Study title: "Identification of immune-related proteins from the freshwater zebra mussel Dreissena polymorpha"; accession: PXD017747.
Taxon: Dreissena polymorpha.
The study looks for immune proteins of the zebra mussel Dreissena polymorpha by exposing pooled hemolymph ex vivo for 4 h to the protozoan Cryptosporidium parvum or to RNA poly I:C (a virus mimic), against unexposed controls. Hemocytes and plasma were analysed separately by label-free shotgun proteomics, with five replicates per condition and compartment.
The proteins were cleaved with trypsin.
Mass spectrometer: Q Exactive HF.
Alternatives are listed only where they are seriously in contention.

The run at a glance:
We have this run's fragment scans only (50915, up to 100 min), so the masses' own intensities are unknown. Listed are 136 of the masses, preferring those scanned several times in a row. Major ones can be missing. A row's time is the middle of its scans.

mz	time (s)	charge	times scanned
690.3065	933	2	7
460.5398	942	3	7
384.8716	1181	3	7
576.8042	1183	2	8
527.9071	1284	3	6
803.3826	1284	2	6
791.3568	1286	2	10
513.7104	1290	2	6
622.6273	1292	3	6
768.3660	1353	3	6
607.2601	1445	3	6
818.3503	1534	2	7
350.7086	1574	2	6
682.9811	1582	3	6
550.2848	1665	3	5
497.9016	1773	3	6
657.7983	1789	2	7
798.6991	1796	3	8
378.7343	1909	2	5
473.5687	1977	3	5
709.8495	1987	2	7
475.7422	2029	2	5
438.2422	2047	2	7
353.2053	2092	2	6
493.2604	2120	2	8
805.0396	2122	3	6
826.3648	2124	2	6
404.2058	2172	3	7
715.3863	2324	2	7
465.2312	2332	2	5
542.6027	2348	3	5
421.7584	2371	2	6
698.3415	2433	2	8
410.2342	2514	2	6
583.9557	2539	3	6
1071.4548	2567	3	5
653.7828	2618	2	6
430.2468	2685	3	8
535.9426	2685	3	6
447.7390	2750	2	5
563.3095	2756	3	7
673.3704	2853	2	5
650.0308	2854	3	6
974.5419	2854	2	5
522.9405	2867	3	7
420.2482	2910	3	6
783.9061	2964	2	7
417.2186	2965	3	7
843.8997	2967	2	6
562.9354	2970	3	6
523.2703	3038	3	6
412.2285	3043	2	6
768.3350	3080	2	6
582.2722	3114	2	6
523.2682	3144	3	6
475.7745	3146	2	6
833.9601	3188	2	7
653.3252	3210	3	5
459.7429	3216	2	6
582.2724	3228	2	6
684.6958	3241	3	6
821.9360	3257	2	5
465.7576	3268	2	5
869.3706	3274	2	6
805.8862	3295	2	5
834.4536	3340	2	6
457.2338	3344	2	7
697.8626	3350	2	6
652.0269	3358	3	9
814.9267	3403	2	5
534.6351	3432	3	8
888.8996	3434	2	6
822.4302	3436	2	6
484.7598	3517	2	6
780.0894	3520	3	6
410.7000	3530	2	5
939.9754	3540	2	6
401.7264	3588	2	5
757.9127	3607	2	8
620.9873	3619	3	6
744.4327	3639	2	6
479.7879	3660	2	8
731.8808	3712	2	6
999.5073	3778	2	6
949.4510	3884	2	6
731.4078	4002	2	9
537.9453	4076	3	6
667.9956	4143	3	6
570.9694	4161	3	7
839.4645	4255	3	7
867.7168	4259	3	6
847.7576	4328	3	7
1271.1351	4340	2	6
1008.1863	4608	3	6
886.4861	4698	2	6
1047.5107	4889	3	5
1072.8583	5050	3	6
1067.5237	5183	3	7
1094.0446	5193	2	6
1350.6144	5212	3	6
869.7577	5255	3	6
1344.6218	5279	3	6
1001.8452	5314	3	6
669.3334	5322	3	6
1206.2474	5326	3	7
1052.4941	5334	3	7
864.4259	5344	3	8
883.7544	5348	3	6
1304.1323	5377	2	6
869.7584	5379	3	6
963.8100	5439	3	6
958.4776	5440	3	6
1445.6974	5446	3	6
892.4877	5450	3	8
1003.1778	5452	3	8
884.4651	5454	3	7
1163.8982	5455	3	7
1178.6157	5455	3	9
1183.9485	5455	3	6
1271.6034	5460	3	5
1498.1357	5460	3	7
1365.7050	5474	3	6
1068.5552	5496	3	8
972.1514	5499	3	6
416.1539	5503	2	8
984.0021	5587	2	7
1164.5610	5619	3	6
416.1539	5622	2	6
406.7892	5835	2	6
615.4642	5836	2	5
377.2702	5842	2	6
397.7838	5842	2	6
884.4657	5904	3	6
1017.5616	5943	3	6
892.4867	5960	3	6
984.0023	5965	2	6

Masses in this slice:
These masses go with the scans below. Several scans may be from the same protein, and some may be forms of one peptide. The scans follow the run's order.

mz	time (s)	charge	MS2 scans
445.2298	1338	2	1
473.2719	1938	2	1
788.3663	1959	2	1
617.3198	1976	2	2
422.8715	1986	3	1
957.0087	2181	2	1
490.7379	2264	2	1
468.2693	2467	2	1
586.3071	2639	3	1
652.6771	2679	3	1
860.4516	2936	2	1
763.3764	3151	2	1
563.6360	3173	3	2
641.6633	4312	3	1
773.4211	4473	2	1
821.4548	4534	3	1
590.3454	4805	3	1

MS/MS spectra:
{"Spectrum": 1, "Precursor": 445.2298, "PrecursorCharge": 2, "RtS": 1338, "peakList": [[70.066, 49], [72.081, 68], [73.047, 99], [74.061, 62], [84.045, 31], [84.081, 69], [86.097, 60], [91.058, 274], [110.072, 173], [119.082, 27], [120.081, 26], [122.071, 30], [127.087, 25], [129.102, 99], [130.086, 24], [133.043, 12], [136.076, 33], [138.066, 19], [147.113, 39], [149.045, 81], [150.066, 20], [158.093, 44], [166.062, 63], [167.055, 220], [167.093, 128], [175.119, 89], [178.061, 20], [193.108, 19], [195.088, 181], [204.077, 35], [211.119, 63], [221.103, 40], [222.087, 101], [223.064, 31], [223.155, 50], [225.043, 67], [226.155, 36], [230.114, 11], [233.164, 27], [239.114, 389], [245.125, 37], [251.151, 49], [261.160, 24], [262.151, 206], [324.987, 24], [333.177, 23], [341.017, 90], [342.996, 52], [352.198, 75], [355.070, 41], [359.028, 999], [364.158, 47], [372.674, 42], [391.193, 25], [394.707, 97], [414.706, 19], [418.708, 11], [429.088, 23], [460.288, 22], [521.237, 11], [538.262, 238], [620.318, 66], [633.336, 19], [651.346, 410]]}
Peaks accounted for:
y1 +R: 175.119
y3 +SE: 391.193
y4 +F: 538.262
y5 +I: 651.346
y6 2+ +H: 394.707
b2 +TH: 239.114
b3 +I: 352.198
y1-NH3: 158.093
y4-NH3: 521.237
y5-H2O: 633.336
b2-H2O: 221.103
a1: 74.061
a2: 211.119
imm. E-H2O: 84.045
imm. L/I: 86.097
imm. H: 110.072
imm. F: 120.081
Sequence: THIFSER
P(correct): 80%
Other candidates: none
Protein: Uncharacterized protein (DPMN_032910, A0A9D4M7J4), if the peptide is right

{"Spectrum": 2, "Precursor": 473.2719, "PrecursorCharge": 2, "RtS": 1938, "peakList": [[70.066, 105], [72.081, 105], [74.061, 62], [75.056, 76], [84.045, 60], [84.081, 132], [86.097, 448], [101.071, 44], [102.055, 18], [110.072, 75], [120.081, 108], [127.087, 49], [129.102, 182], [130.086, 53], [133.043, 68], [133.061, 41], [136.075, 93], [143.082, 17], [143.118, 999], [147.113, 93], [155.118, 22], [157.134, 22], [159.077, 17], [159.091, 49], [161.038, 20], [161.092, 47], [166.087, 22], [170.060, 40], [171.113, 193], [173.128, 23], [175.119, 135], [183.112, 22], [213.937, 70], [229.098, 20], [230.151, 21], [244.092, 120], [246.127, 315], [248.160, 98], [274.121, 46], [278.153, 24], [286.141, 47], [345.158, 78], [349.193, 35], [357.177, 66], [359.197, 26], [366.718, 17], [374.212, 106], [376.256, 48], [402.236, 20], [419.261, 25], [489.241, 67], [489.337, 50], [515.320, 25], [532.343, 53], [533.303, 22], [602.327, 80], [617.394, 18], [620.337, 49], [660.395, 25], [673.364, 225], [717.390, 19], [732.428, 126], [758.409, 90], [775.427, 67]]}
Peaks accounted for:
y1 +K: 147.113
y2 +T: 248.160
y3 +K[Carbamyl]: 419.261
y4 +L: 532.343
y5 +Q: 660.395
y6 +D: 775.427
b2 +GI: 171.113
b3 +D: 286.141
y1-H2O: 129.102
y1-NH3: 130.086
y2-H2O: 230.151
y3-NH3: 402.236
y4-NH3: 515.320
y6-NH3: 758.409
a2: 143.118
int. DQ: 244.092
int. IDQ: 357.177
imm. T: 74.061
imm. Q-NH3: 84.045
imm. K-NH3: 84.081
imm. L/I: 86.097
imm. Q: 101.071
Sequence: GIDQLK[Carbamyl]TK
P(correct): 90%
Other candidates: none
Protein: SUEL-type lectin domain-containing protein (DPMN_096339, A0A9D4L9P8)

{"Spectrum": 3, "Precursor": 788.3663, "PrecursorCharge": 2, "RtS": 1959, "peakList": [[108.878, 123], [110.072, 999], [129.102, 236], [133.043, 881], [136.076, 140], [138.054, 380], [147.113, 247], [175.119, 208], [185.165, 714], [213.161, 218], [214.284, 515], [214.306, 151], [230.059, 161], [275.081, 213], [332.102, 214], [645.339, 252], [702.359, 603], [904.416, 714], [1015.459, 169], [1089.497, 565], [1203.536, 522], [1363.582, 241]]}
Peaks accounted for:
y1 +K: 147.113
y5: 645.339
y6 +G: 702.359
y8 +DS: 904.416
y10 +GQ: 1089.497
y11 +N: 1203.536
y12 +C[Carbamidomethyl]: 1363.582
b2 +VL: 213.161
y1-H2O: 129.102
y9-NH3: 1015.459
a2: 185.165
int. C[Carbamidomethyl]N: 275.081
int. C[Carbamidomethyl]NG: 332.102
imm. C(cam): 133.043
Sequence: VLC[Carbamidomethyl]NGQDSGPC[Carbamidomethyl]QLK
P(correct): 99%
Other candidates: none
Protein: MD-2-related lipid-recognition domain-containing protein (DPMN_088796, A0A9D4QY75)

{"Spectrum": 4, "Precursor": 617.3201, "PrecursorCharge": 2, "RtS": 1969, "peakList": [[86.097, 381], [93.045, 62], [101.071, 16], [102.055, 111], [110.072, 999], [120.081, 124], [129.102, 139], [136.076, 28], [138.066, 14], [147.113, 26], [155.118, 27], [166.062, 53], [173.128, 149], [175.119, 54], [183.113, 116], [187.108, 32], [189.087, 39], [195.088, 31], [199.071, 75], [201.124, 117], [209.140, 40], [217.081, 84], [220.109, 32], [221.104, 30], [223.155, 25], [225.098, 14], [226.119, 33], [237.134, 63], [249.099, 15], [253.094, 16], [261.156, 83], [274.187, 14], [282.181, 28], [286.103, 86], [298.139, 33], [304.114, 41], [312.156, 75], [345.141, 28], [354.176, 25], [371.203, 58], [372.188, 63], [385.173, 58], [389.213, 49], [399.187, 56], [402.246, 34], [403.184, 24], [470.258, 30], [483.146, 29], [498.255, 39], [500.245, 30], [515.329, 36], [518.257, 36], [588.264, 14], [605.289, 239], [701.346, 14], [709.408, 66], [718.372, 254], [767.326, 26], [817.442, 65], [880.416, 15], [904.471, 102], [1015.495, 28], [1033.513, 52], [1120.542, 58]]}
Peaks accounted for:
y1 +K: 147.113
y2 +N: 261.156
y3 +Q: 389.213
y4 +E: 518.257
y5 +S: 605.289
y6 +I: 718.372
y7 +V: 817.442
y8 +S: 904.471
y9 +E: 1033.513
y10 +S: 1120.542
b2 +LS: 201.124
y1-H2O: 129.102
y3-H2O: 371.203
y3-NH3: 372.188
y4-H2O: 500.245
y5-NH3: 588.264
y6-NH3: 701.346
b2-H2O: 183.113
b3-H2O: 312.156
b4-H2O: 399.187
b5-H2O: 498.255
a2: 173.128
int. SV: 187.108
int. SE-CO: 189.087
int. SE-H2O: 199.071
int. SE: 217.081
int. SES-H2O: 286.103
int. SES: 304.114
int. SEQ: 345.141
int. SESV: 403.184
imm. L/I: 86.097
imm. Q: 101.071
imm. E: 102.055
Sequence: LSESVISEQNK
P(correct): 99%
Other candidates: none
Protein: SUEL-type lectin domain-containing protein (DPMN_096339, A0A9D4L9P8)

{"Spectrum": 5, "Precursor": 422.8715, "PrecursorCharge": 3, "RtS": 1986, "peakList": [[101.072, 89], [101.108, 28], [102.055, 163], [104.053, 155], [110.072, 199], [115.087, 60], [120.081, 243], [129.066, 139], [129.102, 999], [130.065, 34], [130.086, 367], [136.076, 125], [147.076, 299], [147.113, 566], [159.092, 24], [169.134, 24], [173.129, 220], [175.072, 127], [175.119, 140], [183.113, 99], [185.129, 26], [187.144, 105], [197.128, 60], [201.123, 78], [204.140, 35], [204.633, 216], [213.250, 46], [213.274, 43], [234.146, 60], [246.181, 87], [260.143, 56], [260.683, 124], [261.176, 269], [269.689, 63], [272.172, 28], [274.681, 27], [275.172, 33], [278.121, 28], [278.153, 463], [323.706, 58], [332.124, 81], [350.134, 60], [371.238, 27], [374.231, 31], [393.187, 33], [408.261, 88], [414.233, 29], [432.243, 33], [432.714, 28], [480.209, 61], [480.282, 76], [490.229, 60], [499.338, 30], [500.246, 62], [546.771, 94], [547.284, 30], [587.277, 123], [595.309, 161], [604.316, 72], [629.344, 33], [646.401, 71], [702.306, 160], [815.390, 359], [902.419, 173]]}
Peaks accounted for:
y1 +K: 147.113
y2 +M: 278.153
y4 +SD: 480.209
y7 2+ +RDI: 432.714
y8 2+ +D: 490.229
y9 2+ +I: 546.771
b2 +SS: 175.072
y1-H2O: 129.102
y1-NH3: 130.086
y2-H2O: 260.143
a2: 147.076
int. IDRD: 500.246
imm. K: 101.108
imm. M: 104.053
Sequence: SSIDRDISDMK
P(correct): 99%
Other candidates: none
Protein: SUEL-type lectin domain-containing protein (DPMN_096339, A0A9D4L9P8)

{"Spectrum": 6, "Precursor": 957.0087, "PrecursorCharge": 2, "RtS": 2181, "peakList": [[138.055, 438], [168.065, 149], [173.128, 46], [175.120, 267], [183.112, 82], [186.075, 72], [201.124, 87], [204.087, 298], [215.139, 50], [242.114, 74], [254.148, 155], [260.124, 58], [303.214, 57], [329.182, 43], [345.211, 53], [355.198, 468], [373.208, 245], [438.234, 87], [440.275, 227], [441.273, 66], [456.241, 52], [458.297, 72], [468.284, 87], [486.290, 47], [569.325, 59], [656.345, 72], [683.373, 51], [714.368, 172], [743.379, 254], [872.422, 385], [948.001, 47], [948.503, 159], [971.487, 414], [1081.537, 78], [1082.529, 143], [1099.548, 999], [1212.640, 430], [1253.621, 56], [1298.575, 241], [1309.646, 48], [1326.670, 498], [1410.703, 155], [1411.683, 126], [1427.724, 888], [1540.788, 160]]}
Peaks accounted for:
y1 +R: 175.120
y2 +K: 303.214
y3 +H: 440.275
y4 +E: 569.325
y5 +S: 656.345
y6 +S: 743.379
y7 +E: 872.422
y8 +V: 971.487
y9 +Q: 1099.548
y10 +I: 1212.640
y11 +N: 1326.670
y12 +T: 1427.724
y12 2+: 714.368
y13 +I: 1540.788
b2 +LS: 201.124
b4 +AT: 373.208
b5 +I: 486.290
y9-H2O: 1081.537
y9-NH3: 1082.529
y11-NH3: 1309.646
y12-NH3: 1410.703
b2-H2O: 183.112
b3-H2O: 254.148
b4-H2O: 355.198
b5-H2O: 468.284
b7-H2O: 683.373
a2: 173.128
a4: 345.211
a5: 458.297
precursor-H2O 2+: 948.001
precursor-NH3 2+: 948.503
int. TI: 215.139
int. SAT-H2O: 242.114
int. SAT: 260.124
int. ITN: 329.182
Sequence: LSATITNIQVESSEHKR
P(correct): 99%
Other candidates: none
Protein: SUEL-type lectin domain-containing protein (DPMN_096339, A0A9D4L9P8)

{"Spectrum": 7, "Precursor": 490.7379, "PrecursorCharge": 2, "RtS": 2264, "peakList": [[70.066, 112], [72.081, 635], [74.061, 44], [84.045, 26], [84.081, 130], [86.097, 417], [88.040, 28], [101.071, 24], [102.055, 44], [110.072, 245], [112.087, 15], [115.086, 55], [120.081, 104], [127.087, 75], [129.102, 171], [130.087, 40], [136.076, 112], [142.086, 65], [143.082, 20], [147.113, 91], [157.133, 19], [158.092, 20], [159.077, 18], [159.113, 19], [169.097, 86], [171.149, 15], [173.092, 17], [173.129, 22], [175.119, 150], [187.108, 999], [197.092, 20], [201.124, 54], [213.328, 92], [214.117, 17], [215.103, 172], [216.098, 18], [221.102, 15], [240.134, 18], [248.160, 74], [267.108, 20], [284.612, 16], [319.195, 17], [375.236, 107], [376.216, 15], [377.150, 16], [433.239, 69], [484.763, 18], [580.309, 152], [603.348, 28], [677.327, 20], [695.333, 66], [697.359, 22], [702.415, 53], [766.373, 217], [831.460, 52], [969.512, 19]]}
Peaks accounted for:
y1 +K: 147.113
y2 +T: 248.160
y3 +A: 319.195
y4 +G: 376.216
y5 +G: 433.239
y6 +F: 580.309
y7 +D: 695.333
y8 +A: 766.373
b2 +DV: 215.103
y1-H2O: 129.102
y1-NH3: 130.087
y7-H2O: 677.327
b2-H2O: 197.092
a1: 88.040
a2: 187.108
int. AT: 173.092
imm. V: 72.081
imm. T: 74.061
imm. K-NH3: 84.081
imm. F: 120.081
Sequence: DVADFGGATK
P(correct): 99%
Other candidates: none
Protein: Thioredoxin domain-containing protein (DPMN_148507, A0A9D4F9Z3)

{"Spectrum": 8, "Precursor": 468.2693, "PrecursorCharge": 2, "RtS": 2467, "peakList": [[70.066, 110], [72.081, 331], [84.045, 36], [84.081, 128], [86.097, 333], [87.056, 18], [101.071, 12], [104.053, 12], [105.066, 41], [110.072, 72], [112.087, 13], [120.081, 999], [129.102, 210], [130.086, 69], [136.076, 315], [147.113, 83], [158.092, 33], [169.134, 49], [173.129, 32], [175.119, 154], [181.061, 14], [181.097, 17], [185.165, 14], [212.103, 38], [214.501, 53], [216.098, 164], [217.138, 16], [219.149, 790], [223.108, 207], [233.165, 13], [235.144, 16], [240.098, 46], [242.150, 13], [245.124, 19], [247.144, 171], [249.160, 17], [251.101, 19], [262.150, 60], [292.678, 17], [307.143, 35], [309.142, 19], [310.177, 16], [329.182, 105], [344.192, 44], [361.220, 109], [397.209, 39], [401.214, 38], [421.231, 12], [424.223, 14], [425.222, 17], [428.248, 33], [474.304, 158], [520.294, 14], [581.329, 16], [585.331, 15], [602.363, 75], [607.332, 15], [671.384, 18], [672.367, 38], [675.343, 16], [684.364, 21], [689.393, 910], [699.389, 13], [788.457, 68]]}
Peaks accounted for:
y1 +R: 175.119
y2 +S: 262.150
y3 +V: 361.220
y4 +L: 474.304
y5 +Q: 602.363
y6 +S: 689.393
y7 +V: 788.457
b2 +FV: 247.144
y1-NH3: 158.092
y2-NH3: 245.124
y3-NH3: 344.192
y5-NH3: 585.331
y5-H2O 2+: 292.678
y6-H2O: 671.384
y6-NH3: 672.367
a2: 219.149
int. SQ: 216.098
int. QL: 242.150
int. SQL: 329.182
int. VSQL: 428.248
imm. V: 72.081
imm. Q-NH3: 84.045
imm. L/I: 86.097
imm. Q: 101.071
imm. R-NH3: 112.087
imm. F: 120.081
Sequence: FVSQLVSR
P(correct): 99%
Other candidates: none
Protein: SUEL-type lectin domain-containing protein (DPMN_096339, A0A9D4L9P8)

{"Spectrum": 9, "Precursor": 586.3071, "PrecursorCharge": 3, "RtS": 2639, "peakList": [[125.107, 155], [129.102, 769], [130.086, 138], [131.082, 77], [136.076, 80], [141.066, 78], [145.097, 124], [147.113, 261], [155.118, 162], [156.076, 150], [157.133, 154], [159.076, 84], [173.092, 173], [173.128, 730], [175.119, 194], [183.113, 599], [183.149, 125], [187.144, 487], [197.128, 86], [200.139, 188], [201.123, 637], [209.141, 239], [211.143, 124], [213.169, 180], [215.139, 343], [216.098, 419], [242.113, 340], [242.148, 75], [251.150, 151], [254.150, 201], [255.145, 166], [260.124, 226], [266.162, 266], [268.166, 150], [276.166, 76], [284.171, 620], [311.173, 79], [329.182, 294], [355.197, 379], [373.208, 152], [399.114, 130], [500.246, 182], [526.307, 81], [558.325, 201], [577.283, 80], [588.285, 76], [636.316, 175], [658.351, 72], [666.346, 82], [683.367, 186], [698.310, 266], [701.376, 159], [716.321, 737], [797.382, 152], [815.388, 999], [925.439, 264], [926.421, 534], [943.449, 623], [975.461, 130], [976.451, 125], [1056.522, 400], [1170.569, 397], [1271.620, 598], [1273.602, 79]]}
Against scan 6, this peptide measures about 156.10 Da lighter. Shared peaks include scan 6's b2 and b4. Moved by the same mass: that scan's y2 to 147.113 (y1 here), y3 to 284.171 (y2 here), y5 to 500.246 (y4 here), y7 to 716.321 (y6 here), y8 to 815.388 (y7 here).
Peaks accounted for:
y1 +K: 147.113
y2 +H: 284.171
y4 +SE: 500.246
y6 +ES: 716.321
y7 +V: 815.388
y8 +Q: 943.449
y9 +I: 1056.522
y10 +N: 1170.569
y11 +T: 1271.620
y11 2+: 636.316
b2 +LS: 201.123
b4 +AT: 373.208
b7 +ITN: 701.376
y1-H2O: 129.102
y1-NH3: 130.086
y2-H2O: 266.162
y4-NH3 2+: 242.113
y6-H2O: 698.310
y7-H2O: 797.382
y8-H2O: 925.439
y8-NH3: 926.421
y10-NH3 2+: 577.283
b2-H2O: 183.113
b3-H2O: 254.150
b4-H2O: 355.197
b7-H2O: 683.367
a2: 173.128
int. SA-CO: 131.082
int. SA-H2O: 141.066
int. AT-CO: 145.097
int. SA: 159.076
int. AT: 173.092
int. TI-CO: 187.144
int. TI-H2O: 197.128
int. TI: 215.139
int. TN: 216.098
int. IQ: 242.148
int. SAT: 260.124
int. ITN-H2O: 311.173
int. ITN: 329.182
Sequence: LSATITNIQVESSEHK
P(correct): 99%
Other candidates: none
Protein: SUEL-type lectin domain-containing protein (DPMN_096339, A0A9D4L9P8)

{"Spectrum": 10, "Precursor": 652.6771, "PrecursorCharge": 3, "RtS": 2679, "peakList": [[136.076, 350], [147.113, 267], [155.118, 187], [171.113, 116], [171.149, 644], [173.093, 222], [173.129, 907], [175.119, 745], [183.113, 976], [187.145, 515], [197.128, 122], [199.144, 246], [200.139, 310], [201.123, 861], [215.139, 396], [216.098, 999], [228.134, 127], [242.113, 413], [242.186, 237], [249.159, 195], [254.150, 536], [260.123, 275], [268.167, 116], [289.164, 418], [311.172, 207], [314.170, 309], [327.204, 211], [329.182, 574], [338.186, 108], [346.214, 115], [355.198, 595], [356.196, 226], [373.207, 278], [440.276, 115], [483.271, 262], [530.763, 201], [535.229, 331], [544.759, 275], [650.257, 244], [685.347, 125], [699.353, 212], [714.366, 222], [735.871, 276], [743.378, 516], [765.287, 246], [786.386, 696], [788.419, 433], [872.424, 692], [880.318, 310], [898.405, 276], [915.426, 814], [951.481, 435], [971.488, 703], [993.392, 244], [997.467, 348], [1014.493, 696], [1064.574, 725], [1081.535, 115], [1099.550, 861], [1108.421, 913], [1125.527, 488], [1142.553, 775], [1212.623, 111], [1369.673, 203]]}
Relative to scan 6, the neutral mass is about 43.01 Da heavier. Shared peaks include scan 6's b2, b4 and y1. Moved by the same mass: that scan's y2 to 346.214, y3 to 483.271, y5 to 699.353, y6 to 786.386, y7 to 915.426.
Peaks accounted for:
y1 +R: 175.119
y2 +K[Carbamyl]: 346.214
y3 +H: 483.271
y5 +SE: 699.353
y6 +S: 786.386
y7 +E: 915.426
y8 +V: 1014.493
y9 +Q: 1142.553
y11 +NI: 1369.673
y11 2+: 685.347
y12 2+ +T: 735.871
b2 +LS: 201.123
b4 +AT: 373.207
y7-NH3: 898.405
y8-NH3: 997.467
y9-NH3: 1125.527
b2-H2O: 183.113
b3-H2O: 254.150
b4-H2O: 355.198
a2: 173.129
int. SAT-H2O: 242.113
int. SAT: 260.123
int. ITN-H2O: 311.172
int. ITN: 329.182
Sequence: LSATITNIQVESSEHK[Carbamyl]R
P(correct): 90%
Other candidates: none
Protein: SUEL-type lectin domain-containing protein (DPMN_096339, A0A9D4L9P8)

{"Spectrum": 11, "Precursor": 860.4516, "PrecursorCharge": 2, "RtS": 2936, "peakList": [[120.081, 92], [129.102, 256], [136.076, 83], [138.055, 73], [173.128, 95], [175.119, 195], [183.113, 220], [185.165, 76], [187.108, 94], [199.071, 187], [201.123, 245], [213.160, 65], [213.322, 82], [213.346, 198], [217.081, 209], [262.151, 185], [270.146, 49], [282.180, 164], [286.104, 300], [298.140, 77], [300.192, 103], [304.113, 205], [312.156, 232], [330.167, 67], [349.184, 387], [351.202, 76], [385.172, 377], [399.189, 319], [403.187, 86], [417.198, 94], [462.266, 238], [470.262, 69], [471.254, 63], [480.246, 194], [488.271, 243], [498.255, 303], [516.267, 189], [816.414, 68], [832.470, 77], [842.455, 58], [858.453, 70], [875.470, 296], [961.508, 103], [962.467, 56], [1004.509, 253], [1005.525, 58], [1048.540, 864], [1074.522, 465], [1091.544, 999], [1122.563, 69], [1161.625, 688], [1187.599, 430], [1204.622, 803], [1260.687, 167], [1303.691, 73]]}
Relative to scan 4, the neutral mass is about 486.26 Da heavier. Shared peaks include scan 4's b2. Moved by the same mass: that scan's y3 to 875.470 (y7 here), y4 to 1004.509 (y8 here), y5 to 1091.544 (y9 here), y6 to 1204.622 (y10 here), y7 to 1303.691 (y11 here).
Peaks accounted for:
y1 +R: 175.119
y2 +S: 262.151
y3 +S: 349.184
y4 +L: 462.266
y7 +QNK[Carbamyl]: 875.470
y8 +E: 1004.509
y9 +S: 1091.544
y10 +I: 1204.622
y11 +V: 1303.691
b2 +LS: 201.123
b3 +E: 330.167
b4 +S: 417.198
b5 +V: 516.267
y9-NH3: 1074.522
y10-NH3: 1187.599
b2-H2O: 183.113
b3-H2O: 312.156
b4-H2O: 399.189
b5-H2O: 498.255
a2: 173.128
a5: 488.271
int. VI-CO: 185.165
int. SV: 187.108
int. SE-H2O: 199.071
int. VI: 213.160
int. SE: 217.081
int. SVI-H2O: 282.180
int. SES-H2O: 286.104
int. SVI: 300.192
int. SES: 304.113
Sequence: LSESVISEQNK[Carbamyl]LSSR
P(correct): 90%
Other candidates: none
Protein: SUEL-type lectin domain-containing protein (DPMN_096339, A0A9D4L9P8)

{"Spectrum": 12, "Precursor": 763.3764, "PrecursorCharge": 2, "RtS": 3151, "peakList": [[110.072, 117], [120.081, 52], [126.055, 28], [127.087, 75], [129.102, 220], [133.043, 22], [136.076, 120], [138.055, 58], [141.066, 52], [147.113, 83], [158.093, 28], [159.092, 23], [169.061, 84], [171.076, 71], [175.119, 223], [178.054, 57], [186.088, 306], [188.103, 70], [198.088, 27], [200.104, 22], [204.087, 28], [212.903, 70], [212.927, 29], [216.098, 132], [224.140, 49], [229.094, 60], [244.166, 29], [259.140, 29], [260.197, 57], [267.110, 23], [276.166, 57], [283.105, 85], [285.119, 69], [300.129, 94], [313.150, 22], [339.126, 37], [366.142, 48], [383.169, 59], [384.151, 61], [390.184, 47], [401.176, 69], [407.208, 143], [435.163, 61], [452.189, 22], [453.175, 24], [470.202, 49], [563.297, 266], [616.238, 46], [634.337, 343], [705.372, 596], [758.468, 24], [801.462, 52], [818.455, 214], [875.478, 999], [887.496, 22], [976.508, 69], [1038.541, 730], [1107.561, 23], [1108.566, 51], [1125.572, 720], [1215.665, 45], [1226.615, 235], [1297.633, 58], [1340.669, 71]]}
Peaks accounted for:
y1 +R: 175.119
y2 +T: 276.166
y3 +M: 407.208
y5 +GV: 563.297
y6 +A: 634.337
y7 +A: 705.372
y8 +L: 818.455
y9 +G: 875.478
y10 +Y: 1038.541
y11 +S: 1125.572
y12 +T: 1226.615
y13 +N: 1340.669
b2 +AN: 186.088
b3 +N: 300.129
b4 +T: 401.176
y2-NH3: 259.140
y3-NH3: 390.184
y11-H2O: 1107.561
b2-NH3: 169.061
b3-NH3: 283.105
b4-H2O: 383.169
b4-NH3: 384.151
b5-H2O: 470.202
a2: 158.093
int. NT-CO: 188.103
int. NT-H2O: 198.088
int. AAG: 200.104
int. NT: 216.098
int. NN: 229.094
imm. Y: 136.076
Sequence: ANNTSYGLAAGVMTR
P(correct): 99%
Other candidates: none
Protein: Omega-crystallin (DPMN_137936, A0A9D4G6D6)

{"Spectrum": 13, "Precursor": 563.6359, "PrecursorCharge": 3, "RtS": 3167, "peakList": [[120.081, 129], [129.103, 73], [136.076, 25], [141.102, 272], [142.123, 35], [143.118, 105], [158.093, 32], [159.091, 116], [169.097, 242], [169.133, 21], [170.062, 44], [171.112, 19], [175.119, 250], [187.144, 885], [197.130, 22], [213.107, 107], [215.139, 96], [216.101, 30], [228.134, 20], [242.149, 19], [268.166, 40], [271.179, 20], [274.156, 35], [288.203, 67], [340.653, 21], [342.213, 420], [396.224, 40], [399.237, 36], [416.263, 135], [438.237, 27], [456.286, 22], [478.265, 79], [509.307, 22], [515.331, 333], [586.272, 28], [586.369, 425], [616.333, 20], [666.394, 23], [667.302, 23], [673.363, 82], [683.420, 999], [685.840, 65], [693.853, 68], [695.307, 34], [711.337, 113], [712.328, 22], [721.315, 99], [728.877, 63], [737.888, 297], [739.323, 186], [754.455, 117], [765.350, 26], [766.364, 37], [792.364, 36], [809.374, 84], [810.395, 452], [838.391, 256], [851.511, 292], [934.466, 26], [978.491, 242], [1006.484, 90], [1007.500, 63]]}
Peaks accounted for:
y1 +R: 175.119
y5: 586.369
y6 +P: 683.420
y6 2+: 342.213
y7 +A: 754.455
b9: 1006.484
y1-NH3: 158.093
y6-NH3: 666.394
a9: 978.491
int. APV: 268.166
int. PVPSK: 509.307
imm. Y: 136.076
Sequence: LYNTDLNTAPVPSKR
P(correct): 35%
Other candidates: none
Protein: Uncharacterized protein (DPMN_008210, A0A9D4RYX9), if the peptide is right

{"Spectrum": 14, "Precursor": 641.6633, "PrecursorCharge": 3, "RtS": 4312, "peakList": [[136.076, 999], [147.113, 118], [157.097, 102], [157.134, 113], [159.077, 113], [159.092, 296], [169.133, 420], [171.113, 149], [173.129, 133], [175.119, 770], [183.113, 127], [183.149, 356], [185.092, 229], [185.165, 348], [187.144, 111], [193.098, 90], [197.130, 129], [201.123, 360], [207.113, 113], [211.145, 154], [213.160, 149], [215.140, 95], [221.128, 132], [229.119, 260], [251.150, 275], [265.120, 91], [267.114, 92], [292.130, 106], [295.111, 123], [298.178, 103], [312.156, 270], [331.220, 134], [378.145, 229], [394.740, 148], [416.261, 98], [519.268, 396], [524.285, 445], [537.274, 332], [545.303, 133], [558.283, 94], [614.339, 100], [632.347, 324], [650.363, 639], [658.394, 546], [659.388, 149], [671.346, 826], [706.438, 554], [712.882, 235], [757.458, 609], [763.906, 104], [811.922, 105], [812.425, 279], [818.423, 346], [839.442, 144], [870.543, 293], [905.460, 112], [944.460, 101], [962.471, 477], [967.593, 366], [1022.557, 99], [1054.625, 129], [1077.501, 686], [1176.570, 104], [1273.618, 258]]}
Peaks accounted for:
y1 +R: 175.119
y4 +TFT: 524.285
y5 +F: 671.346
y6 +F: 818.423
y7 +S: 905.460
y8 +G: 962.471
y9 +D: 1077.501
y10 +V: 1176.570
y11 +P: 1273.618
y15 3+: 558.283
b2 +IH: 251.150
b5 +GQT: 537.274
b6 +I: 650.363
y8-H2O: 944.460
b5-H2O: 519.268
b6-H2O: 632.347
int. GSF: 292.130
int. PVD: 312.156
Sequence: IHGQTIPVDGSFFTFTR
P(correct): 99%
Other candidates: none
Protein: Omega-crystallin (DPMN_137936, A0A9D4G6D6)
Likely also present: IDSPLVLEQLR (2+), giving b2 229.119, y3 416.261, y4 545.303, y5 658.394, y6 757.458, y7 870.543, y8 967.593, y9 1054.625

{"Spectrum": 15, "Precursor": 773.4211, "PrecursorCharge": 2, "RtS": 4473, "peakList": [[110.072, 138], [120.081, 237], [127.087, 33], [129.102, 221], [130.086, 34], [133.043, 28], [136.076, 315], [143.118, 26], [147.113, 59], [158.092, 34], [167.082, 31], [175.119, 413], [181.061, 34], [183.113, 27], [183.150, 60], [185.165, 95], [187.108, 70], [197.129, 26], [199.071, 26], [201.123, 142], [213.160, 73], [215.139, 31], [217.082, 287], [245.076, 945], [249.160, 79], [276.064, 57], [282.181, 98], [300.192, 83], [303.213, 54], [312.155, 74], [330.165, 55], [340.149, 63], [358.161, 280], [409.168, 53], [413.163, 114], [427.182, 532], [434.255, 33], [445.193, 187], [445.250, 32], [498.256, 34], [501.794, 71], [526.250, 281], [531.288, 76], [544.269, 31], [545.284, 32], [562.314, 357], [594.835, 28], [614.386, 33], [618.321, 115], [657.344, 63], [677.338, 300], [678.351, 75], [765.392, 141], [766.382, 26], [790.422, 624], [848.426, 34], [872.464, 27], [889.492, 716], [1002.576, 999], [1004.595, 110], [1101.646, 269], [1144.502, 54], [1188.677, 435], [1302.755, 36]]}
Peaks accounted for:
y1 +R: 175.119
y2 +K: 303.213
y3 +M: 434.255
y4 +Q: 562.314
y5 +D: 677.338
y6 +L: 790.422
y7 +V: 889.492
y7 2+: 445.250
y8 +L: 1002.576
y8 2+: 501.794
y9 +V: 1101.646
y10 +S: 1188.677
y10 2+: 594.835
b2 +DE: 245.076
b3 +L: 358.161
b4 +S: 445.193
b6 +VL: 657.344
y1-NH3: 158.092
y4-NH3: 545.284
y7-NH3: 872.464
b3-H2O: 340.149
b4-H2O: 427.182
b5-H2O: 526.250
a2: 217.082
a3: 330.165
int. LS-H2O: 183.113
int. VL-CO: 185.165
int. SV: 187.108
int. LS: 201.123
int. VL: 213.160
int. LSV-H2O: 282.181
int. LSV: 300.192
Sequence: DELSVLVLDQMKR
P(correct): 99%
Other candidates: none
Protein: SUEL-type lectin domain-containing protein (DPMN_096339, A0A9D4L9P8)

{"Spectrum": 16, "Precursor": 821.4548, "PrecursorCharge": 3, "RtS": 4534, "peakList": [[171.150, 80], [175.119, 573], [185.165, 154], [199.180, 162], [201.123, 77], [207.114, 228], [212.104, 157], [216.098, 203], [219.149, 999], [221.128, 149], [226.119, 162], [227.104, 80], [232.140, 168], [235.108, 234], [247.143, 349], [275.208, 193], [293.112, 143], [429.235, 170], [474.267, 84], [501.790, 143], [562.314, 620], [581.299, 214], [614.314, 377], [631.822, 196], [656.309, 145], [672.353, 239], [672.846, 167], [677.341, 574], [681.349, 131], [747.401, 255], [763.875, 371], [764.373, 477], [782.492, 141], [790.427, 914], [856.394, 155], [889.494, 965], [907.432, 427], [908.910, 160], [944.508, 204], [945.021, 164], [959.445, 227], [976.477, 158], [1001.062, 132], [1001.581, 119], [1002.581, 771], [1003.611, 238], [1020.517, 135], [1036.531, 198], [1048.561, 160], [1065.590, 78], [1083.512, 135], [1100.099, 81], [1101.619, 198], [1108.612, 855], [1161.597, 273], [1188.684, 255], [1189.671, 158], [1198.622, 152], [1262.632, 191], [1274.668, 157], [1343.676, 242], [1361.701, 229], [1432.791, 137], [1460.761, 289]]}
Relative to scan 15, the neutral mass is about 916.51 Da heavier. Recurring here: scan 15's y1, y4, y5, y6, y7, y8, y8 2+ and y10. Shifted by that mass: that scan's b2 to 1161.597 (b10 here), b3 to 1274.668 (b11 here), b4 to 1361.701 (b12 here).
Peaks accounted for:
y1 +R: 175.119
y4 +QMK: 562.314
y5 +D: 677.341
y6 +L: 790.427
y7 +V: 889.494
y8 +L: 1002.581
y8 2+: 501.790
y10 +SV: 1188.684
y16 2+: 944.508
y17 2+ +L: 1001.062
y19 2+ +SQ: 1108.612
b2 +FV: 247.143
b10: 1161.597
b10 2+: 581.299
b11 +L: 1274.668
b12 +S: 1361.701
b12 2+: 681.349
b13 +V: 1460.761
y19-NH3 2+: 1100.099
b12-H2O: 1343.676
b12-H2O 2+: 672.353
b12-NH3 2+: 672.846
a2: 219.149
int. LS: 201.123
int. SQ: 216.098
int. ELSV: 429.235
Sequence: FVSQLVSRDELSVLVLDQMKR
P(correct): 99%
Other candidates: none
Protein: SUEL-type lectin domain-containing protein (DPMN_096339, A0A9D4L9P8)

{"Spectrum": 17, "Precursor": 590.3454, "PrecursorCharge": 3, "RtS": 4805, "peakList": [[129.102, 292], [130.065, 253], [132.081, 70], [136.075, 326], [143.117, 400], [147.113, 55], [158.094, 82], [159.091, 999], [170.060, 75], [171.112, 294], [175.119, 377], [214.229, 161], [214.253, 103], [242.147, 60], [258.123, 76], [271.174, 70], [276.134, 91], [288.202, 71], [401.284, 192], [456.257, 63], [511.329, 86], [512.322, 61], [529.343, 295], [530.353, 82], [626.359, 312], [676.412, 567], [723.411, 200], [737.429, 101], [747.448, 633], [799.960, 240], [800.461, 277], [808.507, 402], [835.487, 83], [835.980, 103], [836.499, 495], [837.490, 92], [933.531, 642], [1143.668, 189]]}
Peaks accounted for:
y1 +R: 175.119
y2 +L: 288.202
y3 +L: 401.284
y4 +Q: 529.343
y5 +F: 676.412
y6 +A: 747.448
y7 +W: 933.531
y9 +PI: 1143.668
y13 2+: 799.960
y14 2+ +A: 835.487
b2 +VA: 171.112
b3 +A: 242.147
b5 +LR: 511.329
b6 +D: 626.359
b7 +P: 723.411
b8 +I: 836.499
y1-NH3: 158.094
y2-NH3: 271.174
y4-NH3: 512.322
a2: 143.117
a8: 808.507
int. WA: 258.123
int. FQ: 276.134
int. ALRD: 456.257
imm. W: 159.091
y13 2+ M+1: 800.461
Sequence: VAALRDPIWAFQLLR
P(correct): 99%
Other candidates: none
Protein: Transglutaminase-like domain-containing protein (DPMN_176561, A0A9D4E8L1)

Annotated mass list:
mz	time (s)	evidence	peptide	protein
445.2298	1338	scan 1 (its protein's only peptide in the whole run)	THIFSER (uncertain)	Uncharacterized protein (A0A9D4M7J4), if the peptide is right (rests on one peptide)
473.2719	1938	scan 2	GIDQLK[Carbamyl]TK	SUEL-type lectin domain-containing protein (A0A9D4L9P8)
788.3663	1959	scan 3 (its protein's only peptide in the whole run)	VLC[Carbamidomethyl]NGQDSGPC[Carbamidomethyl]QLK	MD-2-related lipid-recognition domain-containing protein (A0A9D4QY75) (rests on one peptide)
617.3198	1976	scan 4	LSESVISEQNK	SUEL-type lectin domain-containing protein (A0A9D4L9P8)
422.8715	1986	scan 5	SSIDRDISDMK	SUEL-type lectin domain-containing protein (A0A9D4L9P8)
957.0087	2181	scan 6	LSATITNIQVESSEHKR	SUEL-type lectin domain-containing protein (A0A9D4L9P8)
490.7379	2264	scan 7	DVADFGGATK	Thioredoxin domain-containing protein (A0A9D4F9Z3)
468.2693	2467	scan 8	FVSQLVSR	SUEL-type lectin domain-containing protein (A0A9D4L9P8)
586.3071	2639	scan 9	LSATITNIQVESSEHK	SUEL-type lectin domain-containing protein (A0A9D4L9P8)
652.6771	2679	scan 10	LSATITNIQVESSEHK[Carbamyl]R	SUEL-type lectin domain-containing protein (A0A9D4L9P8)
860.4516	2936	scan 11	LSESVISEQNK[Carbamyl]LSSR	SUEL-type lectin domain-containing protein (A0A9D4L9P8)
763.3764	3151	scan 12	ANNTSYGLAAGVMTR	Omega-crystallin (A0A9D4G6D6)
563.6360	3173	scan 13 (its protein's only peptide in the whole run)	LYNTDLNTAPVPSKR (only a guess)	Uncharacterized protein (A0A9D4RYX9), if the peptide is right (rests on one peptide)
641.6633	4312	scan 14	IHGQTIPVDGSFFTFTR	Omega-crystallin (A0A9D4G6D6)
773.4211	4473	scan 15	DELSVLVLDQMKR	SUEL-type lectin domain-containing protein (A0A9D4L9P8)
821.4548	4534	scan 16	FVSQLVSRDELSVLVLDQMKR	SUEL-type lectin domain-containing protein (A0A9D4L9P8)
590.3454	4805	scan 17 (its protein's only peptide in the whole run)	VAALRDPIWAFQLLR	Transglutaminase-like domain-containing protein (A0A9D4E8L1) (rests on one peptide)

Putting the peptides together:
- Scans 2, 4, 5, 6, 8, 9, 10, 11, 15 and 16: 9 peptides of SUEL-type lectin domain-containing protein (DPMN_096339, A0A9D4L9P8). These scans cover residues 40-50, 112-128, 201-236 and 260-267 of its 369 residues.
- Scans 12 and 14: 2 peptides of Omega-crystallin (DPMN_137936, A0A9D4G6D6). These scans cover residues 131-147 and 412-426 of its 492 residues.